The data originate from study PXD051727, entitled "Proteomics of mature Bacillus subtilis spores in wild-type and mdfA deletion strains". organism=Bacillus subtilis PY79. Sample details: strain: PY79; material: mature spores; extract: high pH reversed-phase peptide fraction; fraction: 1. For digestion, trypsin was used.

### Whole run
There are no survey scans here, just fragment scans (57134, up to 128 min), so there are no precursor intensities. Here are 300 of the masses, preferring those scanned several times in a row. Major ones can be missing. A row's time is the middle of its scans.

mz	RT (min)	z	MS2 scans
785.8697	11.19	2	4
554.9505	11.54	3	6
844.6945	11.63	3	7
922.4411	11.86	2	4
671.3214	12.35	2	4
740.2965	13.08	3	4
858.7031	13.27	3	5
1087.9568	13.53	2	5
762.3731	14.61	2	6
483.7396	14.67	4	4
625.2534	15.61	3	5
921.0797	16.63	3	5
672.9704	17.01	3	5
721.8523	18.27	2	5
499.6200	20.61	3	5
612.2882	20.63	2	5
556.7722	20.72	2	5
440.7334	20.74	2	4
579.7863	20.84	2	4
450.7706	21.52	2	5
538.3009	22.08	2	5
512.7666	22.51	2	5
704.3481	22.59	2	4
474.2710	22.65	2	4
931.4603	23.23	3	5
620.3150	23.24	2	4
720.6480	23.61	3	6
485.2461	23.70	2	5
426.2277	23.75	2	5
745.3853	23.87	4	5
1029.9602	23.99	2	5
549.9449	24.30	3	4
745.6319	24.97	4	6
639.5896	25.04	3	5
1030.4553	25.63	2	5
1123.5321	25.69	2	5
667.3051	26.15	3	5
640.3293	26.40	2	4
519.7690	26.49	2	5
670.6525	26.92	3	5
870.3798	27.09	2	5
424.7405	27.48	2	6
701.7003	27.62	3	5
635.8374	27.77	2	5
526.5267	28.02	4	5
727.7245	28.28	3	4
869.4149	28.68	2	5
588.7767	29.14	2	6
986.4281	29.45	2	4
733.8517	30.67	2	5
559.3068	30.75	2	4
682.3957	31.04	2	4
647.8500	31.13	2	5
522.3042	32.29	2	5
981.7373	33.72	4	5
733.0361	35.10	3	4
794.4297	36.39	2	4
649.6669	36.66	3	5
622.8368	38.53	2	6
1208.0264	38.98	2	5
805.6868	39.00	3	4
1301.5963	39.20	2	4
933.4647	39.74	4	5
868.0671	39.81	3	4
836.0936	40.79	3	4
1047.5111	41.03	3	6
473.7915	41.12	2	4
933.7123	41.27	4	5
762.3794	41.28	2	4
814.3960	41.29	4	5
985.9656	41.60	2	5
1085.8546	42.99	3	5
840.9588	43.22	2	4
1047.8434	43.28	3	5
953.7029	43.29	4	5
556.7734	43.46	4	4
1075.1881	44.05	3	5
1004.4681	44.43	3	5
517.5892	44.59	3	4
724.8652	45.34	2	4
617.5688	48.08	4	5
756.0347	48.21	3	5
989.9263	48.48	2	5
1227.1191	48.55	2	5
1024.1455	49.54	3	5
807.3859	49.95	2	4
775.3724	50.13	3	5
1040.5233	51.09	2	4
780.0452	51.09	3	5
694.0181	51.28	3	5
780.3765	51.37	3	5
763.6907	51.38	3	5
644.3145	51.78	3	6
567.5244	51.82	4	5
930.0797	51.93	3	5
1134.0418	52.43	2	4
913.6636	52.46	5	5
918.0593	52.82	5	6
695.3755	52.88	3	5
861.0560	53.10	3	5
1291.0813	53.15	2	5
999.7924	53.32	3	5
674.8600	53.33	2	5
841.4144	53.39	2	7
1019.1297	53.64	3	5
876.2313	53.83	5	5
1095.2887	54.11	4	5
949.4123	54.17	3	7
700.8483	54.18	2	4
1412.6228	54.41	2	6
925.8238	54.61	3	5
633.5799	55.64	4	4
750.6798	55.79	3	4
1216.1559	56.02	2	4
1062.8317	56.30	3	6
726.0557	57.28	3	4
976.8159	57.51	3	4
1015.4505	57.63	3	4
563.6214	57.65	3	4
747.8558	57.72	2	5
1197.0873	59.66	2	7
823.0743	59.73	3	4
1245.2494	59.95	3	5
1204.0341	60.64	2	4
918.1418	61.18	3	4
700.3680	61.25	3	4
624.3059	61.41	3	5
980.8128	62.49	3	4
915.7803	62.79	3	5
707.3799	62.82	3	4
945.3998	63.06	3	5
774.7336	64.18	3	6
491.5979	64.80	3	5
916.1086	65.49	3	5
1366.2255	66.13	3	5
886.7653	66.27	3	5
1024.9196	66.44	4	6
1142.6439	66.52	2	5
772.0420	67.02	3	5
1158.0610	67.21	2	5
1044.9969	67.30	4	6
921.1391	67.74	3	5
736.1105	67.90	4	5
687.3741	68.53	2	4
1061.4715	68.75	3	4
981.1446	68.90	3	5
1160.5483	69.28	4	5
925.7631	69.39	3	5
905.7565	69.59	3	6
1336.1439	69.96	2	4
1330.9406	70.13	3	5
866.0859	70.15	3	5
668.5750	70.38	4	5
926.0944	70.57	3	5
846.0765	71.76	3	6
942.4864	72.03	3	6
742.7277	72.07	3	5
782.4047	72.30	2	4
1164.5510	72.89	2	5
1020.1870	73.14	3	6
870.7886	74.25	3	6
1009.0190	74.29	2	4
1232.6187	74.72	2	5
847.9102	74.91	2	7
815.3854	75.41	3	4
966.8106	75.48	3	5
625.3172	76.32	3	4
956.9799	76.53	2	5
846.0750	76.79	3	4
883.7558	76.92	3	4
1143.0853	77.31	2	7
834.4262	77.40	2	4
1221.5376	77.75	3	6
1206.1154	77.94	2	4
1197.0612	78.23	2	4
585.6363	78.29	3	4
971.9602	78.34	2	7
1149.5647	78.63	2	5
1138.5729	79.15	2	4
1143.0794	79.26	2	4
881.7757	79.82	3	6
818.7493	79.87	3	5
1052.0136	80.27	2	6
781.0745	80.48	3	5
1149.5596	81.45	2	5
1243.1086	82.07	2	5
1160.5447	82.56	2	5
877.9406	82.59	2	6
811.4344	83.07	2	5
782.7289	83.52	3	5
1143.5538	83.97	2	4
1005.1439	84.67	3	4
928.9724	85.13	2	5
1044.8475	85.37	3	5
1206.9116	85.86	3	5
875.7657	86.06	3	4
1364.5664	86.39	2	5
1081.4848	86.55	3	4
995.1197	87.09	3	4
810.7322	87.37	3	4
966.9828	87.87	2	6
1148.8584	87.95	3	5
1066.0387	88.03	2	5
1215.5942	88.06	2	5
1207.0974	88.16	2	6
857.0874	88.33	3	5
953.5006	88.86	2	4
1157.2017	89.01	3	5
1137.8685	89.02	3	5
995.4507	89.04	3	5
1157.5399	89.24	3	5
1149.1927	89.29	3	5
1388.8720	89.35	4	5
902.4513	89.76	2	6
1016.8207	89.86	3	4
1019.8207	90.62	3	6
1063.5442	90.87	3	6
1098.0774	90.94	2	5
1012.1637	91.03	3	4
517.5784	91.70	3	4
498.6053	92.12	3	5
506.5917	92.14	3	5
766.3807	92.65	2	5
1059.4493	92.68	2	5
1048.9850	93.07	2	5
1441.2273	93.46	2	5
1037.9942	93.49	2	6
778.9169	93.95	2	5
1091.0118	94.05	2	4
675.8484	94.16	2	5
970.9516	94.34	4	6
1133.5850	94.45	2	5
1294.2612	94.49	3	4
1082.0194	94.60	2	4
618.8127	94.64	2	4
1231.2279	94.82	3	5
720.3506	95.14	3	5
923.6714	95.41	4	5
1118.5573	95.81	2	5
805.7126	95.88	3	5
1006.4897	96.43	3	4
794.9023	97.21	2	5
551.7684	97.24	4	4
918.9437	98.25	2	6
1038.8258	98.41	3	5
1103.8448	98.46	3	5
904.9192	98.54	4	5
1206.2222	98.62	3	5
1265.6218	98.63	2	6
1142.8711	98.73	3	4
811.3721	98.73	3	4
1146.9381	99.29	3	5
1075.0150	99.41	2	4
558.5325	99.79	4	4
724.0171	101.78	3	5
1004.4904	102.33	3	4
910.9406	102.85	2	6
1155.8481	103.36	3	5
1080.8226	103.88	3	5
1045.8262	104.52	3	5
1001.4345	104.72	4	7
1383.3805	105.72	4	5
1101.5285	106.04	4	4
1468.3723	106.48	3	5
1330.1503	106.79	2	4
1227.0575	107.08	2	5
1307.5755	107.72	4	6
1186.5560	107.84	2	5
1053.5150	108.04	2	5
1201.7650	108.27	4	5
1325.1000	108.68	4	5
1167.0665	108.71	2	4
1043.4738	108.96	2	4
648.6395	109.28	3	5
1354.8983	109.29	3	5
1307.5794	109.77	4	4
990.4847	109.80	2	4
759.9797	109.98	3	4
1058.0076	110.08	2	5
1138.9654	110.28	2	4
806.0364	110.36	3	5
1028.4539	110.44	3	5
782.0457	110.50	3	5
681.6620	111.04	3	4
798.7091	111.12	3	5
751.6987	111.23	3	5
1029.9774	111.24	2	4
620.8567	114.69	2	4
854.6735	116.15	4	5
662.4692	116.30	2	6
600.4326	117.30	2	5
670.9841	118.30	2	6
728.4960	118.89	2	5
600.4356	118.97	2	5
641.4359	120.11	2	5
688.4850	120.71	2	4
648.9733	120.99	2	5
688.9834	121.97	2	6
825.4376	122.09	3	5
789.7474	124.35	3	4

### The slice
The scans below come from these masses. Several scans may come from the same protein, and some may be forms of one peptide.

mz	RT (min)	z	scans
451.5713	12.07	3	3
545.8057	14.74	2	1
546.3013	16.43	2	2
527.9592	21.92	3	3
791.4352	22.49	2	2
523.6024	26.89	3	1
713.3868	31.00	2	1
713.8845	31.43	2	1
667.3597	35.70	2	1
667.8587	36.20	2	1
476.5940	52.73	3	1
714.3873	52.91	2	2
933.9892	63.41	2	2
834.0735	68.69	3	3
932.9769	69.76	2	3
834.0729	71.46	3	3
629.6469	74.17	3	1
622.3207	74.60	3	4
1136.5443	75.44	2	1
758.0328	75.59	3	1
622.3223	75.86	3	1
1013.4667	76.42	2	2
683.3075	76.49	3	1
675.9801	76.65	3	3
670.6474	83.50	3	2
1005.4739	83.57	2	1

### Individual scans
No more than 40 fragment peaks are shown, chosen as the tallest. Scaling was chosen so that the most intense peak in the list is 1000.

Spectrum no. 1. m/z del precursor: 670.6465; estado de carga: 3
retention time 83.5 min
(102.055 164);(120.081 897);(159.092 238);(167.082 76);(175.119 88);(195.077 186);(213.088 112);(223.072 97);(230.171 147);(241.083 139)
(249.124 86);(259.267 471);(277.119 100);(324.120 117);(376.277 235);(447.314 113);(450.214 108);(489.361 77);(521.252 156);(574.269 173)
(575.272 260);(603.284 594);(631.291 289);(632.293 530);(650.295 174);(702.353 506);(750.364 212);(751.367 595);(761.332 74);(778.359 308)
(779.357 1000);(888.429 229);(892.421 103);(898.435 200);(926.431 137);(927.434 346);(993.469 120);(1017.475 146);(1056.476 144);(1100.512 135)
Peptide matches:
1) [+229.1629]-EEDVWETLEEAGMSR	firm, 99%
Labelled peaks: 102.055 E immonium, 159.092 W immonium, 175.119 y1, 230.171 tag ion, 450.214 y4, 521.252 y5, 603.284 b3, 650.295 y6, 702.353 b4, 761.332 y7-H2O, 888.429 b5, 892.421 y8, 993.469 y9, 1017.475 b6, 1100.512 b7-H2O

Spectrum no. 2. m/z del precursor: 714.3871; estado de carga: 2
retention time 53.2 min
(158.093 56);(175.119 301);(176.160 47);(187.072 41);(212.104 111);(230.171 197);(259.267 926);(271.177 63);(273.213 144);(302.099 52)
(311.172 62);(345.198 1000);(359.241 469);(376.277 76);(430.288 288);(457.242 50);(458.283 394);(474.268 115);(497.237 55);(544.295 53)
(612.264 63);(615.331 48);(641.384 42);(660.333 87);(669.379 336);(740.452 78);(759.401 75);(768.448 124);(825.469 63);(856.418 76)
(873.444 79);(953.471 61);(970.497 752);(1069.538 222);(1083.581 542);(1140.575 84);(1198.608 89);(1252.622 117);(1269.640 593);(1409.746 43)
Peptide matches:
1) [+229.1629]-DIPNVGEDALR	firm, 99%
Labelled peaks: 158.093 y1-NH3, 175.119 y1, 187.072 int. GE, 212.104 int. PN, 230.171 tag ion, 271.177 y2-NH3, 302.099 int. GED, 311.172 int. PNV, 345.198 b1, 359.241 y3, 430.288 a2, 457.242 y4-NH3, 458.283 b2, 474.268 y4, 497.237 int. PNVGE, 612.264 int. PNVGED, 641.384 a4, 660.333 y6, 669.379 b4, 740.452 a5, 759.401 y7, 768.448 b5, 825.469 b6, 856.418 y8-NH3, 873.444 y8, 953.471 y9-NH3, 970.497 y9, 1069.538 b8, 1083.581 y10, 1140.575 b9

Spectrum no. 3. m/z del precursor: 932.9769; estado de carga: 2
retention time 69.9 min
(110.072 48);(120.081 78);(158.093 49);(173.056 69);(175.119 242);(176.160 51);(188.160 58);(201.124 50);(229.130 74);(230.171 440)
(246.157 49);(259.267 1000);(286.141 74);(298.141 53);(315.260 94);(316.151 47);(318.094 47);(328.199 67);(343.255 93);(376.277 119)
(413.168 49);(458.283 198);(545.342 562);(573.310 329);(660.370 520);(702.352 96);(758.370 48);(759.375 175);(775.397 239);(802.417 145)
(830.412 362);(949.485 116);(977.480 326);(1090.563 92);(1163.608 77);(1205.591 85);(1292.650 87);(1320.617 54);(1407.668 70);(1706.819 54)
Peptide matches:
1) [+229.1629]-LDDEGAFIDDSIVAR	firm, 99%
Labelled peaks: 120.081 F immonium, 158.093 y1-NH3, 175.119 y1, 201.124 int. SI, 229.130 y2-NH3, 230.171 tag ion, 246.157 y2, 298.141 int. DSI-H2O, 315.260 a1, 316.151 int. DSI, 318.094 int. DDS, 328.199 y3-NH3, 343.255 b1, 458.283 b2, 545.342 y5, 573.310 b3, 660.370 y6, 702.352 b4, 758.370 y7-NH3, 759.375 b5, 775.397 y7, 802.417 a6, 830.412 b6, 949.485 a7, 977.480 b7, 1090.563 b8, 1163.608 y11, 1205.591 b9, 1292.650 y12, 1320.617 b10

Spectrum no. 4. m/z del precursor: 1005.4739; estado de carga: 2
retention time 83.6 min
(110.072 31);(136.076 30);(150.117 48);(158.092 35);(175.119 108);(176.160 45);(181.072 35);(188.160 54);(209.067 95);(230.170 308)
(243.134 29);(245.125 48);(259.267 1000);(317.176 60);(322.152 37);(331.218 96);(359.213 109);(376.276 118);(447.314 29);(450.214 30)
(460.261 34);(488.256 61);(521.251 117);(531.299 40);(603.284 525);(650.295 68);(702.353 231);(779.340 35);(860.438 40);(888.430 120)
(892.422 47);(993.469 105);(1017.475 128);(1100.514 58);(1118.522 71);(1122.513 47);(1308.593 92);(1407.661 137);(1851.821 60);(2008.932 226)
Same neutral mass as scan 1, in a different charge state and at about the same time. Recurring here: scan 1's b5, b6, y1, y4, y5, y6, y8 and y9.
Peptide matches:
1) [+229.1629]-EEDVWETLEEAGMSR	firm, 99%
Labelled peaks: 158.092 y1-NH3, 175.119 y1, 230.170 tag ion, 243.134 int. LE, 245.125 y2-NH3, 331.218 a1, 359.213 b1, 450.214 y4, 460.261 a2, 488.256 b2, 521.251 y5, 603.284 b3, 650.295 y6, 702.353 b4, 779.340 y7, 860.438 a5, 888.430 b5, 892.422 y8, 993.469 y9, 1017.475 b6, 1100.514 b7-H2O, 1118.522 b7, 1122.513 y10, 1308.593 y11, 1407.661 y12

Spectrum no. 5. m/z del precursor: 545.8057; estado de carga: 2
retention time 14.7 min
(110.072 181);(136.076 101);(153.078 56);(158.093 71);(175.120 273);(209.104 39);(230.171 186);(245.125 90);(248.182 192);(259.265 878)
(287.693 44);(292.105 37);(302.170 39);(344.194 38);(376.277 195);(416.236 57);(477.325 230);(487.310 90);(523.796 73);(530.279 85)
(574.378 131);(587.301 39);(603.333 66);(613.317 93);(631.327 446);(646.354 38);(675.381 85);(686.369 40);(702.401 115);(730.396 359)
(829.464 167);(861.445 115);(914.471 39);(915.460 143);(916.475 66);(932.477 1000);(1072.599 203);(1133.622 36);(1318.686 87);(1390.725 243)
Peptide matches:
1) [+229.1629]-GENTVVSR	firm, 99%
Labelled peaks: 158.093 y1-NH3, 175.120 y1, 230.171 tag ion, 245.125 y2-NH3, 344.194 y3-NH3, 416.236 b2, 530.279 b3, 603.333 a4, 613.317 b4-H2O, 631.327 b4, 675.381 y6, 702.401 a5, 730.396 b5, 829.464 b6

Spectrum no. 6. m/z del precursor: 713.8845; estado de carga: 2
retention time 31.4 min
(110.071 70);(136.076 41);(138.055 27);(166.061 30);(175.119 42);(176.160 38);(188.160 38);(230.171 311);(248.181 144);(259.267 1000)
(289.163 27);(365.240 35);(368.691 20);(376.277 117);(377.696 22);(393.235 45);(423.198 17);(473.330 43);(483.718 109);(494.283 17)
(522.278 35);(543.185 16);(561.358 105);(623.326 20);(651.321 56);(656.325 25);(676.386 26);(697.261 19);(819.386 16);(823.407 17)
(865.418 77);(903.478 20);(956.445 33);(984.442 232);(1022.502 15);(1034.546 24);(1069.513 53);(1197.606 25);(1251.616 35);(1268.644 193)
Peptide matches:
1) [+229.1629]-YEEVDGQK[+229.1629] picked at isotope +1	firm, 99%
Labelled peaks: 136.076 Y immonium, 230.171 tag ion, 365.240 a1, 376.277 y1, 393.235 b1, 494.283 a2, 522.278 b2, 561.358 y3, 623.326 a3, 651.321 b3, 676.386 y4, 865.418 b5

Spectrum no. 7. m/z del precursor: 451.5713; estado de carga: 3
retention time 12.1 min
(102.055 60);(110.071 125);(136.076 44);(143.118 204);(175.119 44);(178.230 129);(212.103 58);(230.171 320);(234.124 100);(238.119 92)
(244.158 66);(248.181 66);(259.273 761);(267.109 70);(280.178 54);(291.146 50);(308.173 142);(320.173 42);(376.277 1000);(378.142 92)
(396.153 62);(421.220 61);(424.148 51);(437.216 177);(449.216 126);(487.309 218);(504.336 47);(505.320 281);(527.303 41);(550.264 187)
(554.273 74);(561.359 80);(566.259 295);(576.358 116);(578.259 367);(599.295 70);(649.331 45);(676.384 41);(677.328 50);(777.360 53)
Peptide matches:
1) RYEEVDGQK[+229.1629]	firm, 99%
Labelled peaks: 102.055 E immonium, 136.076 Y immonium, 230.171 tag ion, 244.158 y2-NH3^2, 320.173 b2, 376.277 y1, 421.220 a3, 449.216 b3, 487.309 y2-NH3, 504.336 y2, 550.264 a4, 561.359 y3, 578.259 b4, 649.331 a5, 676.384 y4, 677.328 b5

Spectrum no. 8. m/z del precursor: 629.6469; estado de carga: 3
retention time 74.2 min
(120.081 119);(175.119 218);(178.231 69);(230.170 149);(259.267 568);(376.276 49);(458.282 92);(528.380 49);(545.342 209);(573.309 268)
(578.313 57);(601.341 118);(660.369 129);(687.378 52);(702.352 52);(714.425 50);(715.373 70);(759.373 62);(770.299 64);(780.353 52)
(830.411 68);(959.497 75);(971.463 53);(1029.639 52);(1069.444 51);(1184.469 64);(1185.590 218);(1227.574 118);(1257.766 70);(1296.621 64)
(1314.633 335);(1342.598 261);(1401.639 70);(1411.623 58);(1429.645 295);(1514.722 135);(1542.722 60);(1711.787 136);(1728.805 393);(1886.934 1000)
Compared with scan 3, the neutral mass is about 21.98 Da heavier. The peaks in common include scan 3's b2, b3, b4, b5, b6, y1, y5 and y6. Moved by the same mass: scan 3's b9 to 1227.574, b10 to 1342.598, y11 to 1185.590, y12 to 1314.633.
Peptide matches:
1) [+229.1629]-LDDEGAFIDDSIVAR, carrying a sodium ion in place of a proton (+21.982 Da) at an undetermined site	good, 90%
Labelled peaks: 120.081 F immonium, 175.119 y1, 230.170 tag ion, 458.282 b2, 545.342 y5, 573.309 b3, 660.369 y6, 702.352 b4, 759.373 b5, 780.353 y7-NH3, 830.411 b6, 1185.590 y11, 1227.574 b9, 1296.621 y12-H2O, 1314.633 y12, 1342.598 b10, 1401.639 a11, 1411.623 b11-H2O, 1429.645 b11, 1514.722 a12, 1542.722 b12, 1886.934 prec

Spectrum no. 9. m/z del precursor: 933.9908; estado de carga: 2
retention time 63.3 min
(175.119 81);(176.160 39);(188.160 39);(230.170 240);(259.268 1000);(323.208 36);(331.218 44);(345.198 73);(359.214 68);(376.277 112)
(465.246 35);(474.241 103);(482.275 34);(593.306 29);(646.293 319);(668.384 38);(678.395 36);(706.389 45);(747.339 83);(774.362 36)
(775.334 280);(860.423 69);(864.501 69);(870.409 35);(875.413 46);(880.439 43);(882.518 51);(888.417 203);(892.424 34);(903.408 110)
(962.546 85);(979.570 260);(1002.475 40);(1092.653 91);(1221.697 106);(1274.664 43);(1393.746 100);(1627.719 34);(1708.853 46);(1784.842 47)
Peptide matches:
1) [+229.1629]-EDGDELPPGVNQLVR	firm, 99%
Labelled peaks: 175.119 y1, 230.170 tag ion, 331.218 a1, 359.214 b1, 465.246 int. PPGVN, 474.241 b2, 593.306 int. PPGVNQ, 646.293 b4, 747.339 a5, 775.334 b5, 860.423 a6, 870.409 b6-H2O, 882.518 y8, 888.417 b6, 962.546 y9-NH3, 979.570 y9, 1092.653 y10, 1221.697 y11, 1393.746 y13
Further peaks fit a co-eluting peptide: [+229.1629]-DWDQEVPVYEK[+229.1629] (2+, m/z 933.49): 376.277 y1, 668.384 y3, 774.362 b4, 864.501 y5, 903.408 b5, 1002.475 b6

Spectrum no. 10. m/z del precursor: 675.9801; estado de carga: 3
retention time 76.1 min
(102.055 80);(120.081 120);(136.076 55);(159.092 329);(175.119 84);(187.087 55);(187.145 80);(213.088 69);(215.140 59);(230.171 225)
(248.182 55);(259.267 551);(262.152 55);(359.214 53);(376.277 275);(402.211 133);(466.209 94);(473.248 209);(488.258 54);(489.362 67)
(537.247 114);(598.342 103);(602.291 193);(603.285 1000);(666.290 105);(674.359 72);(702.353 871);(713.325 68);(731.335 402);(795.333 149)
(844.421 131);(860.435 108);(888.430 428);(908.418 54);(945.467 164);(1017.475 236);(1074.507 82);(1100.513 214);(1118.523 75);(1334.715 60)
Against scan 4, this peptide measures about 15.99 Da heavier. The peaks in common include scan 4's b1, b2, b3, b4, b5, b6, b7 and y1. Shifted by that mass: that scan's y4 to 466.209, y5 to 537.247, y6 to 666.290, y7 to 795.333, y8 to 908.418.
Peptide matches:
1) [+229.1629]-EEDVWETLEEAGM[+15.9949]SR	firm, 99%
Labelled peaks: 102.055 E immonium, 159.092 W immonium, 175.119 y1, 187.145 int. TL-CO, 215.140 int. TL, 230.171 tag ion, 262.152 y2, 359.214 b1, 402.211 y4-CH4SO, 466.209 y4, 473.248 y5-CH4SO, 488.258 b2, 537.247 y5, 602.291 y6-CH4SO, 603.285 b3, 666.290 y6, 674.359 a4, 702.353 b4, 731.335 y7-CH4SO, 795.333 y7, 844.421 y8-CH4SO, 860.435 a5, 888.430 b5, 908.418 y8, 945.467 y9-CH4SO, 1017.475 b6, 1074.507 y10-CH4SO, 1100.513 b7-H2O, 1118.523 b7

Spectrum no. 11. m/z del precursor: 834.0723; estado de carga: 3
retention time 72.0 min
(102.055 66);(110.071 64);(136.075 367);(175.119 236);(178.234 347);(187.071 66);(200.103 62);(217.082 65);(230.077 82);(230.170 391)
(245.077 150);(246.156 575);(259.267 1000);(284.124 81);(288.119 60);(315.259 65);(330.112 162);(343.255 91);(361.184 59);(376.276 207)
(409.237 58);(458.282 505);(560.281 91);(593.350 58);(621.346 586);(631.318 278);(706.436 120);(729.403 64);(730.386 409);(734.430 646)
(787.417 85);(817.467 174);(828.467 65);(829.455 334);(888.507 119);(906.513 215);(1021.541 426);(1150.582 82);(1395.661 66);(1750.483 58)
Peptide matches:
1) [+229.1629]-IDYLTADEEDNYVVAQAN[+0.9840]AR	firm, 98%
Labelled peaks: 102.055 E immonium, 136.075 Y immonium, 175.119 y1, 187.071 int. AD, 200.103 int. AQ, 217.082 int. DE-CO, 230.077 int. DN, 230.170 tag ion, 245.077 int. DE, 246.156 y2, 288.119 int. TAD, 315.259 a1, 343.255 b1, 361.184 y3, 458.282 b2, 560.281 y5, 593.350 a3, 621.346 b3, 631.318 y6, 706.436 a4, 730.386 y7, 734.430 b4, 817.467 b5-H2O, 829.455 y8, 888.507 b6-H2O, 906.513 b6, 1021.541 b7, 1150.582 b8

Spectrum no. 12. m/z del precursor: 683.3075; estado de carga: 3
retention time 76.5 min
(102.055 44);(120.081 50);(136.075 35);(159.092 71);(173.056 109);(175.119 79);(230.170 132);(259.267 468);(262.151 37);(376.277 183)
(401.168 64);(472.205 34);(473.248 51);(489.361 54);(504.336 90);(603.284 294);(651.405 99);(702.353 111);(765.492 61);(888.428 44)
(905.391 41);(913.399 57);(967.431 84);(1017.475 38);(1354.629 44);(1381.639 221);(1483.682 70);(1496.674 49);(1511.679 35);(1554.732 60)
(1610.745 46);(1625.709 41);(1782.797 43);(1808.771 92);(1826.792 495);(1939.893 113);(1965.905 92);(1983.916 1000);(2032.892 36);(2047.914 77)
Peptide matches:
1) [+229.1629]-EEDVWETLEEAGM[+15.9949]SR, carrying a sodium ion in place of a proton (+21.982 Da) at an undetermined site	tentative, 40%
Labelled peaks: 102.055 E immonium, 159.092 W immonium, 175.119 y1, 230.170 tag ion, 262.151 y2, 473.248 y5-CH4SO, 603.284 b3, 702.353 b4, 888.428 b5, 1017.475 b6, 1381.639 y12-CH4SO, 1483.682 a10, 1496.674 y13-CH4SO, 1511.679 b10, 1625.709 y14-CH4SO, 2047.914 prec

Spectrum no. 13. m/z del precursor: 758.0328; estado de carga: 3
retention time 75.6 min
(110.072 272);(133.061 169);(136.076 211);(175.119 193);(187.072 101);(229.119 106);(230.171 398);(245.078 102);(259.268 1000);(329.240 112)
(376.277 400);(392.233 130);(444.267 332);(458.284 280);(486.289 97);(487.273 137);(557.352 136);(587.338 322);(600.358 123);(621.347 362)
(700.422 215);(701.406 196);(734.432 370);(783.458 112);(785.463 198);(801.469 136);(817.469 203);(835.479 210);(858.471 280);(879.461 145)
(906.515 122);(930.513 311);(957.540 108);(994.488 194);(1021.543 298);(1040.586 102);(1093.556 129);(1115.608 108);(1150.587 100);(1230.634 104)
Compared with scan 11, the neutral mass is about 228.12 Da lighter. Recurring here: that scan's b2, b3, b4, b6, b7 and b8. Moved by the same mass: that scan's y3 to 133.061 (y1 here).
Peptide matches:
1) [+229.1629]-IDYLTADEEDNYVVAQAN	good, 90%
Labelled peaks: 133.061 y1, 136.076 Y immonium, 187.072 y2-NH3, 230.171 tag ion, 458.284 b2, 621.347 b3, 734.432 b4, 817.469 b5-H2O, 835.479 b5, 906.515 b6, 1021.543 b7, 1150.587 b8

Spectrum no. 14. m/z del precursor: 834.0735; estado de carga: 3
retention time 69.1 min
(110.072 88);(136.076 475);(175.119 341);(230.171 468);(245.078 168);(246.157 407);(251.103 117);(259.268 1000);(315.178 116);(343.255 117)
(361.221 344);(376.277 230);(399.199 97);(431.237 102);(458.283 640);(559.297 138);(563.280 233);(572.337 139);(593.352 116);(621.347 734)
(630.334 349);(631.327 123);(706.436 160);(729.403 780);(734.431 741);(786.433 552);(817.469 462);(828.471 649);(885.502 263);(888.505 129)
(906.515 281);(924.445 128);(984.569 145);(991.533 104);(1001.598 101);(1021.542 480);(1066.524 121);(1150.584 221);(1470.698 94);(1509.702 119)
The same precursor as scan 11, but 3 min earlier. A modification may sit on another residue here, which would move the fragments between the two sites. Recurring here: scan 11's b2, b3, b4, b6, b7, b8, y1 and y2.
Peptide matches:
1) [+229.1629]-IDYLTADEEDN[+0.9840]YVVAQANAR	fair, 75%
2) [+229.1629]-IDYLTADEEDNYVVAQANAR picked at isotope +1	speculative, 20%
Deamidation and a 13C precursor both add about 1 Da.
Labelled peaks, assuming the first: 136.076 Y immonium, 175.119 y1, 230.171 tag ion, 245.078 int. DE, 246.157 y2, 343.255 b1, 431.237 y4, 458.283 b2, 559.297 y5, 593.352 a3, 621.347 b3, 630.334 y6, 706.436 a4, 729.403 y7, 734.431 b4, 817.469 b5-H2O, 828.471 y8, 888.505 b6-H2O, 906.515 b6, 991.533 y9, 1021.542 b7, 1150.584 b8

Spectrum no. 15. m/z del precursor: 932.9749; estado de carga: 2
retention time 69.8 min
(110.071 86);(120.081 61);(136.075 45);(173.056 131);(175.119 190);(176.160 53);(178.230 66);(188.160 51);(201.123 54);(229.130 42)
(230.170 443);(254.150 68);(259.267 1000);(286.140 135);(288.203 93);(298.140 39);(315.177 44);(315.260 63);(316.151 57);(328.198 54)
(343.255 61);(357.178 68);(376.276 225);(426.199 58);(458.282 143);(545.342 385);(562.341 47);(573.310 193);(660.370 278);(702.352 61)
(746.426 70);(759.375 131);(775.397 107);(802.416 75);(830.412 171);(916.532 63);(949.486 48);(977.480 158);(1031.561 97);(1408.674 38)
The same precursor as scan 3 and at about the same time. Shared peaks include scan 3's b4, b5, b6, b7, y1, y5, y6 and y7.
Peptide matches:
1) [+229.1629]-LDDEGAFIDDSIVAR	firm, 99%
Labelled peaks: 120.081 F immonium, 175.119 y1, 229.130 y2-NH3, 230.170 tag ion, 298.140 int. DSI-H2O, 315.260 a1, 316.151 int. DSI, 328.198 y3-NH3, 343.255 b1, 458.282 b2, 545.342 y5, 573.310 b3, 660.370 y6, 702.352 b4, 759.375 b5, 775.397 y7, 802.416 a6, 830.412 b6, 949.486 a7, 977.480 b7

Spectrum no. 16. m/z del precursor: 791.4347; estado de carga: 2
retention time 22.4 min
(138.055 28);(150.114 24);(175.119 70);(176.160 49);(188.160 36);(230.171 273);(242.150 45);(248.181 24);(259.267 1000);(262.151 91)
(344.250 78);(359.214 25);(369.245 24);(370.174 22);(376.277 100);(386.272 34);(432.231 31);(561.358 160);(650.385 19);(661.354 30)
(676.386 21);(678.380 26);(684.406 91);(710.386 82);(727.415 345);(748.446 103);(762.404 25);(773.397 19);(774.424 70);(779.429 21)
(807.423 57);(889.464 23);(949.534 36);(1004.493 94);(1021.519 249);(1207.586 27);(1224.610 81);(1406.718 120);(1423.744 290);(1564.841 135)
Compared with scan 7, this peptide measures about 229.16 Da heavier. The peaks in common include that scan's y1, y3 and y4. Shifted by that mass: scan 7's b3 to 678.380, b4 to 807.423.
Peptide matches:
1) [+229.1629]-RYEEVDGQK[+229.1629]	firm, 99%
Labelled peaks: 230.171 tag ion, 376.277 y1, 386.272 b1, 561.358 y3, 650.385 a3, 661.354 b3-NH3, 676.386 y4, 678.380 b3, 779.429 a4, 807.423 b4, 889.464 b5-NH3, 1004.493 b6-NH3, 1021.519 b6

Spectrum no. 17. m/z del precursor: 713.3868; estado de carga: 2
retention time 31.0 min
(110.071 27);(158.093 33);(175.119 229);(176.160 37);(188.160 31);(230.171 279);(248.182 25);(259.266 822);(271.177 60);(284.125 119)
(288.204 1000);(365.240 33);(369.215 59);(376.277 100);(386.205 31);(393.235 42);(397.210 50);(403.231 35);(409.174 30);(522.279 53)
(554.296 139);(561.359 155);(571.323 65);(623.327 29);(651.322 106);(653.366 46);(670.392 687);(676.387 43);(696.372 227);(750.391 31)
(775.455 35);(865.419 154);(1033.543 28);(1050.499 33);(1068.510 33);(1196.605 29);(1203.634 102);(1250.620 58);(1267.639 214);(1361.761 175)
Compared with scan 7, this peptide measures about 73.07 Da heavier. Recurring here: scan 7's y1, y3 and y4. Moved by the same mass: scan 7's b2 to 393.235 (b1 here), b3 to 522.279 (b2 here), b4 to 651.322 (b3 here), b5 to 750.391 (b4 here).
Peptide matches:
1) [+229.1629]-YEEVDGQK[+229.1629]	firm, 99%
Labelled peaks: 230.171 tag ion, 365.240 a1, 376.277 y1, 393.235 b1, 522.279 b2, 561.359 y3, 623.327 a3, 651.322 b3, 676.387 y4, 750.391 b4, 775.455 y5, 865.419 b5, 1033.543 y7, 1050.499 b7

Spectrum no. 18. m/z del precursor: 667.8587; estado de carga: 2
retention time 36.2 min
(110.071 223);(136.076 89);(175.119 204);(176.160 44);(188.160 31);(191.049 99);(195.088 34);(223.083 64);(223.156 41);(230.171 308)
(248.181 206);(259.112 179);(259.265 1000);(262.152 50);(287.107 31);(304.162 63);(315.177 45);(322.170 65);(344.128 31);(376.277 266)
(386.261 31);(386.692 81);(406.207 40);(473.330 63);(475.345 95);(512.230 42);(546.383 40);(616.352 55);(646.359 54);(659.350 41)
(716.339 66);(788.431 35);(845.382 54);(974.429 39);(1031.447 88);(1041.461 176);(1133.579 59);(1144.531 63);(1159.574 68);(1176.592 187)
Peptide matches:
1) [+229.1629]-GVTELTAEER picked at isotope +1	fair, 65%
Labelled peaks: 175.119 y1, 230.171 tag ion, 304.162 y2, 386.261 b2, 616.352 b4

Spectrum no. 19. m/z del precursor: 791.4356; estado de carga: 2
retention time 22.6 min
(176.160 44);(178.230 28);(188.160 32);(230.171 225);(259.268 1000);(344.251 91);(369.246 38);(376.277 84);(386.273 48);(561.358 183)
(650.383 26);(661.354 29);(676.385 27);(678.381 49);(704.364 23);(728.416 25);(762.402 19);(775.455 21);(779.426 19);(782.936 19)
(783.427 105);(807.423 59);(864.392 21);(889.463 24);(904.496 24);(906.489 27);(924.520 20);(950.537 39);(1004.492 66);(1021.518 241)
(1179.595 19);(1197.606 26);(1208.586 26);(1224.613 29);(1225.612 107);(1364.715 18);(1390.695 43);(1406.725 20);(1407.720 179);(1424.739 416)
Same precursor as scan 16 and at about the same time. Shared peaks include scan 16's b1, b3, b4, b6, y1, y3 and y4.
Peptide matches:
1) [+229.1629]-RYEEVDGQK[+229.1629]	firm, 99%
Labelled peaks: 230.171 tag ion, 376.277 y1, 386.273 b1, 561.358 y3, 650.383 a3, 661.354 b3-NH3, 676.385 y4, 678.381 b3, 775.455 y5, 779.426 a4, 807.423 b4, 889.463 b5-NH3, 904.496 y6, 906.489 b5, 1004.492 b6-NH3, 1021.518 b6

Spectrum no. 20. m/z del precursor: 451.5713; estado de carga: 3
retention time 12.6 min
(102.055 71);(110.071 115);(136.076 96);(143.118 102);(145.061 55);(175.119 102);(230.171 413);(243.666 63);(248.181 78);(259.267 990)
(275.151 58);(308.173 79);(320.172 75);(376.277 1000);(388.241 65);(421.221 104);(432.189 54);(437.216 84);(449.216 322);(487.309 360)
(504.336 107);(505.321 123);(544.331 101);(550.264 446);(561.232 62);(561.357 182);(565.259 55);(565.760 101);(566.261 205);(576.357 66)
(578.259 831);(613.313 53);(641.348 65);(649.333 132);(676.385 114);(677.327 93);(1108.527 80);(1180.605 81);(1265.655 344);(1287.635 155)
The same precursor as scan 7. Recurring here: that scan's b2, b3, b4, b5, y1, y2, y3 and y4.
Peptide matches:
1) RYEEVDGQK[+229.1629]	firm, 99%
Labelled peaks: 102.055 E immonium, 136.076 Y immonium, 230.171 tag ion, 320.172 b2, 376.277 y1, 421.221 a3, 432.189 b3-NH3, 449.216 b3, 487.309 y2-NH3, 504.336 y2, 544.331 y3-NH3, 550.264 a4, 561.232 b4-NH3, 561.357 y3, 578.259 b4, 649.333 a5, 676.385 y4, 677.327 b5

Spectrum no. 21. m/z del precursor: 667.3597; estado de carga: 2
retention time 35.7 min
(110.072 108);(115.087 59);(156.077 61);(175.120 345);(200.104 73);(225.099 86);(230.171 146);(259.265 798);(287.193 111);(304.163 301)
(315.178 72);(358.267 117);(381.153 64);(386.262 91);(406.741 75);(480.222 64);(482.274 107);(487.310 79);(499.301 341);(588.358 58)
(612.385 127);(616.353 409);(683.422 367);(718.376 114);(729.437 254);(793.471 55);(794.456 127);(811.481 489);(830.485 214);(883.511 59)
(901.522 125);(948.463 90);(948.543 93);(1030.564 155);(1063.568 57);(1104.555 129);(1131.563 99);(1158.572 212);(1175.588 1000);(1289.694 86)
Peptide matches:
1) [+229.1629]-GVTELTAEER	firm, 99%
Labelled peaks: 175.120 y1, 230.171 tag ion, 287.193 b1, 304.163 y2, 358.267 a2, 386.262 b2, 487.310 b3, 588.358 a4, 616.353 b4, 718.376 y6, 729.437 b5, 830.485 b6, 883.511 b7-H2O, 901.522 b7, 948.463 y8, 1030.564 b8

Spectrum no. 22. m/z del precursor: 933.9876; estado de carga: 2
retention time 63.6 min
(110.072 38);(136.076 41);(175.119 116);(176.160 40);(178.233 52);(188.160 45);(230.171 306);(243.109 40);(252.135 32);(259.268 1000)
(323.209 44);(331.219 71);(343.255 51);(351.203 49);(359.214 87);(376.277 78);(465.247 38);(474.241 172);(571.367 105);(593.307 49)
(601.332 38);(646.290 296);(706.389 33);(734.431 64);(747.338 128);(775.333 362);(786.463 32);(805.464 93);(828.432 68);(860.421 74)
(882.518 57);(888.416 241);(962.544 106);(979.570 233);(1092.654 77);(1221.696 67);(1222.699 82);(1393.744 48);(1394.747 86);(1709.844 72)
The same precursor as scan 9 and at about the same time. Recurring here: that scan's b5, b6, y1, y8, y9, y10, y11 and y13.
Peptide matches:
1) [+229.1629]-EDGDELPPGVNQLVR	firm, 99%
Labelled peaks: 175.119 y1, 230.171 tag ion, 243.109 int. NQ, 252.135 int. PPG, 331.219 a1, 351.203 int. PPGV, 359.214 b1, 465.247 int. PPGVN, 474.241 b2, 593.307 int. PPGVNQ, 646.290 b4, 747.338 a5, 775.333 b5, 860.421 a6, 882.518 y8, 888.416 b6, 962.544 y9-NH3, 979.570 y9, 1092.654 y10, 1221.696 y11, 1222.699 y11 iso1, 1393.744 y13

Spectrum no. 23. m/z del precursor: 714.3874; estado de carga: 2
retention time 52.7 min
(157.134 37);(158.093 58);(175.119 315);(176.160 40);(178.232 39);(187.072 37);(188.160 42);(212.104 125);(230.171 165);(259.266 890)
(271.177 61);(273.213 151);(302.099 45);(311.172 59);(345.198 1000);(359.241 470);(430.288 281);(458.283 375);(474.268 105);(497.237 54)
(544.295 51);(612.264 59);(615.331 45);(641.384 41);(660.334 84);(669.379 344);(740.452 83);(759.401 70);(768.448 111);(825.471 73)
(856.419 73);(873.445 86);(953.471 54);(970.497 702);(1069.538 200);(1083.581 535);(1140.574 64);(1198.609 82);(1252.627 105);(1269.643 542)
Same precursor as scan 2. The peaks in common include that scan's y1, y3, y4, y6, y7, y8, y9 and y10.
Peptide matches:
1) [+229.1629]-DIPNVGEDALR	firm, 99%
Labelled peaks: 158.093 y1-NH3, 175.119 y1, 187.072 int. GE, 212.104 int. PN, 230.171 tag ion, 271.177 y2-NH3, 302.099 int. GED, 311.172 int. PNV, 345.198 b1, 359.241 y3, 430.288 a2, 458.283 b2, 474.268 y4, 497.237 int. PNVGE, 612.264 int. PNVGED, 641.384 a4, 660.334 y6, 669.379 b4, 740.452 a5, 759.401 y7, 768.448 b5, 825.471 b6, 856.419 y8-NH3, 873.445 y8, 953.471 y9-NH3, 970.497 y9, 1069.538 b8, 1083.581 y10, 1140.574 b9

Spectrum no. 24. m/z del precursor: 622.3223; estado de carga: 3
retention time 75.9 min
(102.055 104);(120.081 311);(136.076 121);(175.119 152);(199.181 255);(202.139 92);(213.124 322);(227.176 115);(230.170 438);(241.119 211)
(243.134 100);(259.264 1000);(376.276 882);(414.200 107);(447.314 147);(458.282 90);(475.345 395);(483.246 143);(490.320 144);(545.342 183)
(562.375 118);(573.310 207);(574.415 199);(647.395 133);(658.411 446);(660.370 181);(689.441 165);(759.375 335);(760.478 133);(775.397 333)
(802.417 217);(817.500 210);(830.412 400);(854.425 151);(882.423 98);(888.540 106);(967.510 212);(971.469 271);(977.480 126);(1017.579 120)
The same neutral mass as scan 3, in a different charge state, but 6 min later. The peaks in common include scan 3's b3, b5, b6, b7, y1, y5, y6 and y7.
Peptide matches:
1) [+229.1629]-LDDEGAFIDDSIVAR	firm, 99%
Labelled peaks: 102.055 E immonium, 120.081 F immonium, 175.119 y1, 230.170 tag ion, 458.282 b2, 545.342 y5, 573.310 b3, 660.370 y6, 759.375 b5, 775.397 y7, 802.417 a6, 830.412 b6, 977.480 b7

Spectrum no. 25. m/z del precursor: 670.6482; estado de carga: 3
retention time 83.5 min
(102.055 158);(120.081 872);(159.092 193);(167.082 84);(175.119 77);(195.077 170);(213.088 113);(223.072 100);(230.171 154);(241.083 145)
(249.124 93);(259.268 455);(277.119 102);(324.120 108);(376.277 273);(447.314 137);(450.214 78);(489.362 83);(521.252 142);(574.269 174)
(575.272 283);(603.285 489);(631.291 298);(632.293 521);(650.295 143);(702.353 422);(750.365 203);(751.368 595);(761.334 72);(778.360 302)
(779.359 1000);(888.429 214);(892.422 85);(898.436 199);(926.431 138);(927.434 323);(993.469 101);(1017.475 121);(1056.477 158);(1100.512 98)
The same precursor as scan 1 and at about the same time. Recurring here: that scan's b5, b6, y1, y4, y5, y6, y8 and y9.
Peptide matches:
1) [+229.1629]-EEDVWETLEEAGMSR	firm, 99%
Labelled peaks: 102.055 E immonium, 159.092 W immonium, 175.119 y1, 230.171 tag ion, 450.214 y4, 521.252 y5, 603.285 b3, 650.295 y6, 702.353 b4, 761.334 y7-H2O, 888.429 b5, 892.422 y8, 993.469 y9, 1017.475 b6, 1100.512 b7-H2O

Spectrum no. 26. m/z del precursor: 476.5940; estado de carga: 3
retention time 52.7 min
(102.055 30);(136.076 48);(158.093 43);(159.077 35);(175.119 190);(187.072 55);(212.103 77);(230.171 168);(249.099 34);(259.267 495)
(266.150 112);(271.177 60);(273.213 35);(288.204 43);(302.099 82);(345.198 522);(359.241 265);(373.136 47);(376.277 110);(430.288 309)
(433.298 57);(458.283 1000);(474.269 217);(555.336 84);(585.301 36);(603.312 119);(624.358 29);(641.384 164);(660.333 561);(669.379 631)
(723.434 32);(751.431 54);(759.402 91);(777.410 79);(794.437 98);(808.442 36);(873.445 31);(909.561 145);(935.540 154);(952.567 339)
The same neutral mass as scan 23, at another charge and at about the same time. The peaks in common include scan 23's b2, b4, y1, y3, y4, y6, y7 and y8.
Peptide matches:
1) [+229.1629]-DIPNVGEDALR	firm, 99%
Labelled peaks: 102.055 E immonium, 158.093 y1-NH3, 159.077 int. GE-CO, 175.119 y1, 187.072 int. GE, 212.103 int. PN, 230.171 tag ion, 271.177 y2-NH3, 288.204 y2, 302.099 int. GED, 345.198 b1, 359.241 y3, 373.136 int. GEDA, 430.288 a2, 458.283 b2, 474.269 y4, 555.336 b3, 585.301 y5-H2O, 603.312 y5, 641.384 a4, 660.333 y6, 669.379 b4, 759.402 y7, 808.442 b6-NH3, 873.445 y8

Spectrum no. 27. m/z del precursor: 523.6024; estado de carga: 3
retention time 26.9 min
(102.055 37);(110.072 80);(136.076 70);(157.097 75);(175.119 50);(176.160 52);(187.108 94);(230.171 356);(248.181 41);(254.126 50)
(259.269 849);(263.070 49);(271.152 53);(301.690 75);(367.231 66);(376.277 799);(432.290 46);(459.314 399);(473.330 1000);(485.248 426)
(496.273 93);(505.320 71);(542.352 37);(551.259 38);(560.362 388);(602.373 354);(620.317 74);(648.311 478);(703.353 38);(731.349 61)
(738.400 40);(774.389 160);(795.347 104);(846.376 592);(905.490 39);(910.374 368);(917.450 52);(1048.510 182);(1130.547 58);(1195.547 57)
Peptide matches:
1) NRVDYM[+15.9949]DVSPK[+229.1629]	firm, 99%
Labelled peaks: 136.076 Y immonium, 187.108 int. VS, 230.171 tag ion, 254.126 b2-NH3, 263.070 int. M[+15.9949]D, 271.152 b2, 376.277 y1, 473.330 y2, 485.248 b4, 542.352 y3-H2O, 560.362 y3, 620.317 a5, 648.311 b5, 731.349 b6-CH4SO, 795.347 b6, 846.376 b7-CH4SO, 910.374 b7

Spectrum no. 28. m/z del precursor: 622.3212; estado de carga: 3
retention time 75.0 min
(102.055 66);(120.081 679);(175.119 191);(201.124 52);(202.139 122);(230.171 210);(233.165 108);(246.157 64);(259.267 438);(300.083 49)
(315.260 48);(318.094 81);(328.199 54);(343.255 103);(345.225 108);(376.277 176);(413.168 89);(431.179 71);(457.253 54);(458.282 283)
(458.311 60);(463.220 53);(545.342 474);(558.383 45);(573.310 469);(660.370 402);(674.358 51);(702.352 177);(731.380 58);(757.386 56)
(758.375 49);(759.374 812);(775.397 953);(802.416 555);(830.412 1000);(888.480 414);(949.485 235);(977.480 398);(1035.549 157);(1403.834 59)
Same neutral mass as scan 3, in a different charge state, but 5 min later. The peaks in common include that scan's b5, b6, b7, y1, y2, y5, y6 and y7.
Peptide matches:
1) [+229.1629]-LDDEGAFIDDSIVAR	firm, 99%
Labelled peaks: 102.055 E immonium, 120.081 F immonium, 175.119 y1, 201.124 int. SI, 230.171 tag ion, 246.157 y2, 300.083 int. DDS-H2O, 315.260 a1, 318.094 int. DDS, 328.199 y3-NH3, 343.255 b1, 345.225 y3, 431.179 int. IDDS, 458.282 b2, 458.311 y4, 545.342 y5, 573.310 b3, 660.370 y6, 674.358 a4, 702.352 b4, 731.380 a5, 757.386 y7-H2O, 758.375 y7-NH3, 759.374 b5, 775.397 y7, 802.416 a6, 830.412 b6, 888.480 y8, 949.485 a7, 977.480 b7, 1035.549 y9

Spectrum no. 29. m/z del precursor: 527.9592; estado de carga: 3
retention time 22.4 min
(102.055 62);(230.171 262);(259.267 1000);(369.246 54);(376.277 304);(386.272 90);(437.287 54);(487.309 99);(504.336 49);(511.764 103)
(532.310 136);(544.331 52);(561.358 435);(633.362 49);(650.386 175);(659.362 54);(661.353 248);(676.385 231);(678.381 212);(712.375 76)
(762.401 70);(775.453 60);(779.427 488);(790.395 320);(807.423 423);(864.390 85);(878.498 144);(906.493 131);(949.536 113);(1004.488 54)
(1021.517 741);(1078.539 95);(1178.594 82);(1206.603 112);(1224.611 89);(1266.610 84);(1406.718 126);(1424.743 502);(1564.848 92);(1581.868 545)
Same neutral mass as scan 19, at another charge and at about the same time. Recurring here: that scan's b3, b4, b5, b6, y1, y3, y4 and y5.
Peptide matches:
1) [+229.1629]-RYEEVDGQK[+229.1629]	firm, 99%
Labelled peaks: 102.055 E immonium, 230.171 tag ion, 376.277 y1, 386.272 b1, 487.309 y2-NH3, 504.336 y2, 532.310 b2-NH3, 544.331 y3-NH3, 561.358 y3, 650.386 a3, 659.362 y4-NH3, 661.353 b3-NH3, 676.385 y4, 678.381 b3, 775.453 y5, 779.427 a4, 790.395 b4-NH3, 807.423 b4, 878.498 a5, 906.493 b5, 1004.488 b6-NH3, 1021.517 b6, 1078.539 b7, 1178.594 y8-H2O, 1206.603 b8, 1581.868 prec

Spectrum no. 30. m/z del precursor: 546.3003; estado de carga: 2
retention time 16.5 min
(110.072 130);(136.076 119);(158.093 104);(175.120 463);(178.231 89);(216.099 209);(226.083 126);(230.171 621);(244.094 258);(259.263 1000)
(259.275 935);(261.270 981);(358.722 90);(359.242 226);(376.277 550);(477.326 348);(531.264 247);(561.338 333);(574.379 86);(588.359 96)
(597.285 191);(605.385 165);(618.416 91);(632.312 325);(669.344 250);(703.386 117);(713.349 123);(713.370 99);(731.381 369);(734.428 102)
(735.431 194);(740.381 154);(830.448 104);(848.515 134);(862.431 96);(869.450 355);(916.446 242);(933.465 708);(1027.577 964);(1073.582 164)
Relative to scan 5, the neutral mass is about 0.99 Da heavier. Recurring here: scan 5's y1. Moved by the same mass: that scan's b3 to 531.264, b4 to 632.312, b5 to 731.381, b6 to 830.448.
Peptide matches:
1) [+229.1629]-GEN[+0.9840]TVVSR	firm, 98%
Labelled peaks: 158.093 y1-NH3, 175.120 y1, 230.171 tag ion, 531.264 b3, 561.338 y5, 632.312 b4, 703.386 a5, 713.370 b5-H2O, 731.381 b5, 830.448 b6

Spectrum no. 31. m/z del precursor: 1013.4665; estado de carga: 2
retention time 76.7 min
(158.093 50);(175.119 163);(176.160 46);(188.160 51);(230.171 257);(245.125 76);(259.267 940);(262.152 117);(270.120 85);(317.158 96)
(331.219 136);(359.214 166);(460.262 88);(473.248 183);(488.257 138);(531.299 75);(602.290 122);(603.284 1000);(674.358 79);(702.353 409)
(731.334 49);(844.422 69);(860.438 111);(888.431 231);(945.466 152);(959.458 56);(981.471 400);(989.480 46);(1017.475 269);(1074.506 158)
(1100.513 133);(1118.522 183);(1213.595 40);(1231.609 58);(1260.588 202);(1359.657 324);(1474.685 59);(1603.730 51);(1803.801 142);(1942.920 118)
The same neutral mass as scan 10, at another charge. Shared peaks include that scan's b2, b3, b4, b5, b6, b7, y1 and y2.
Peptide matches:
1) [+229.1629]-EEDVWETLEEAGM[+15.9949]SR	firm, 99%
Labelled peaks: 158.093 y1-NH3, 175.119 y1, 230.171 tag ion, 245.125 y2-NH3, 262.152 y2, 331.219 a1, 359.214 b1, 460.262 a2, 473.248 y5-CH4SO, 488.257 b2, 602.290 y6-CH4SO, 603.284 b3, 674.358 a4, 702.353 b4, 731.334 y7-CH4SO, 844.422 y8-CH4SO, 860.438 a5, 888.431 b5, 945.466 y9-CH4SO, 981.471 prec-CH4SO^2, 989.480 a6, 1017.475 b6, 1074.506 y10-CH4SO, 1100.513 b7-H2O, 1118.522 b7, 1213.595 b8-H2O, 1231.609 b8, 1260.588 y11-CH4SO, 1359.657 y12-CH4SO, 1474.685 y13-CH4SO, 1603.730 y14-CH4SO

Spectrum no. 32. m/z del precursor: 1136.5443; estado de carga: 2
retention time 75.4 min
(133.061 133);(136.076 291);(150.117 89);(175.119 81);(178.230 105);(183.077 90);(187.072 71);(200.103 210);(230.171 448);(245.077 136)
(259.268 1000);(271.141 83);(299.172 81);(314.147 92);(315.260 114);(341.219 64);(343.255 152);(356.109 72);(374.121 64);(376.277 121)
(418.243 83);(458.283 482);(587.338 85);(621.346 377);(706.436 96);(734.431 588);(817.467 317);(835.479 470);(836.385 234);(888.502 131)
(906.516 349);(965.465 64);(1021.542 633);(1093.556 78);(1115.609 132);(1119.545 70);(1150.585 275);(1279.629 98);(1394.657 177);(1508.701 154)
Same neutral mass as scan 13, at another charge and at about the same time. Shared peaks include scan 13's b2, b3, b4, b5, b6, b7, b8 and y1.
Peptide matches:
1) [+229.1629]-IDYLTADEEDNYVVAQAN	firm, 99%
Labelled peaks: 133.061 y1, 136.076 Y immonium, 187.072 y2-NH3, 200.103 int. AQ, 230.171 tag ion, 245.077 int. DE, 271.141 int. AQA, 299.172 int. VAQ, 314.147 y3-H2O, 315.260 a1, 343.255 b1, 356.109 int. DEE-H2O, 374.121 int. DEE, 458.283 b2, 621.346 b3, 706.436 a4, 734.431 b4, 817.467 b5-H2O, 835.479 b5, 888.502 b6-H2O, 906.516 b6, 1021.542 b7, 1150.585 b8, 1279.629 b9, 1394.657 b10, 1508.701 b11

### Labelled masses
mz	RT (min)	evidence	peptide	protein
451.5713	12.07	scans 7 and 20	RYEEVDGQK[+229.1629]	rpoB
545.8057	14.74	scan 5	[+229.1629]-GENTVVSR	rpoB
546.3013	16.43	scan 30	[+229.1629]-GEN[+0.9840]TVVSR	rpoB
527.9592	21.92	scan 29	[+229.1629]-RYEEVDGQK[+229.1629]	rpoB
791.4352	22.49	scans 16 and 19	[+229.1629]-RYEEVDGQK[+229.1629]	rpoB
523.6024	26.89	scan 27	NRVDYM[+15.9949]DVSPK[+229.1629]	rpoB
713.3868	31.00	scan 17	[+229.1629]-YEEVDGQK[+229.1629]	rpoB
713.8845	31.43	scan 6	[+229.1629]-YEEVDGQK[+229.1629] picked at isotope +1	rpoB
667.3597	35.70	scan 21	[+229.1629]-GVTELTAEER	rpoB
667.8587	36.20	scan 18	[+229.1629]-GVTELTAEER picked at isotope +1 (uncertain)	rpoB, if the peptide is right
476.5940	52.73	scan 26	[+229.1629]-DIPNVGEDALR	rpoB
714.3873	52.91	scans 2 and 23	[+229.1629]-DIPNVGEDALR	rpoB
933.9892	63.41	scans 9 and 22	[+229.1629]-EDGDELPPGVNQLVR	rpoB
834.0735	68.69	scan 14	[+229.1629]-IDYLTADEEDN[+0.9840]YVVAQANAR (uncertain)	rpoB
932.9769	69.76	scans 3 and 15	[+229.1629]-LDDEGAFIDDSIVAR	rpoB
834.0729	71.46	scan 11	[+229.1629]-IDYLTADEEDNYVVAQAN[+0.9840]AR	rpoB
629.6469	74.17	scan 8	[+229.1629]-LDDEGAFIDDSIVAR with a sodium ion in place of a proton (+21.982 Da) (unlocalised)	rpoB
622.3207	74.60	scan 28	[+229.1629]-LDDEGAFIDDSIVAR	rpoB
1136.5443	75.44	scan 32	[+229.1629]-IDYLTADEEDNYVVAQAN	rpoB
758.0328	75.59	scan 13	[+229.1629]-IDYLTADEEDNYVVAQAN	rpoB
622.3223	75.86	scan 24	[+229.1629]-LDDEGAFIDDSIVAR	rpoB
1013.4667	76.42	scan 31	[+229.1629]-EEDVWETLEEAGM[+15.9949]SR	rpoB
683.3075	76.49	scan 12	[+229.1629]-EEDVWETLEEAGM[+15.9949]SR plus a sodium ion in place of a proton (+21.982 Da), site not determined (only a guess)	rpoB, if the peptide is right
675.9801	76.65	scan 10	[+229.1629]-EEDVWETLEEAGM[+15.9949]SR	rpoB
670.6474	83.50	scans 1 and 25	[+229.1629]-EEDVWETLEEAGMSR	rpoB
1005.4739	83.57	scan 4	[+229.1629]-EEDVWETLEEAGMSR	rpoB

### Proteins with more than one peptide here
- Scans 1, 2, 3, 4, 5, 6, 7, 8, 9, 10, 11, 13, 14, 15, 16, 17, 19, 20, 21, 22, 23, 24, 25, 26, 27, 28, 29, 30, 31 and 32: 11 peptides of DNA-directed RNA polymerase subunit beta (rpoB, P37870). These scans cover residues 561-595, 598-616, 694-702, 812-822, 850-859, 896-910 and 997-1011 of its 1193 residues. Scans 12 and 18 may belong here too.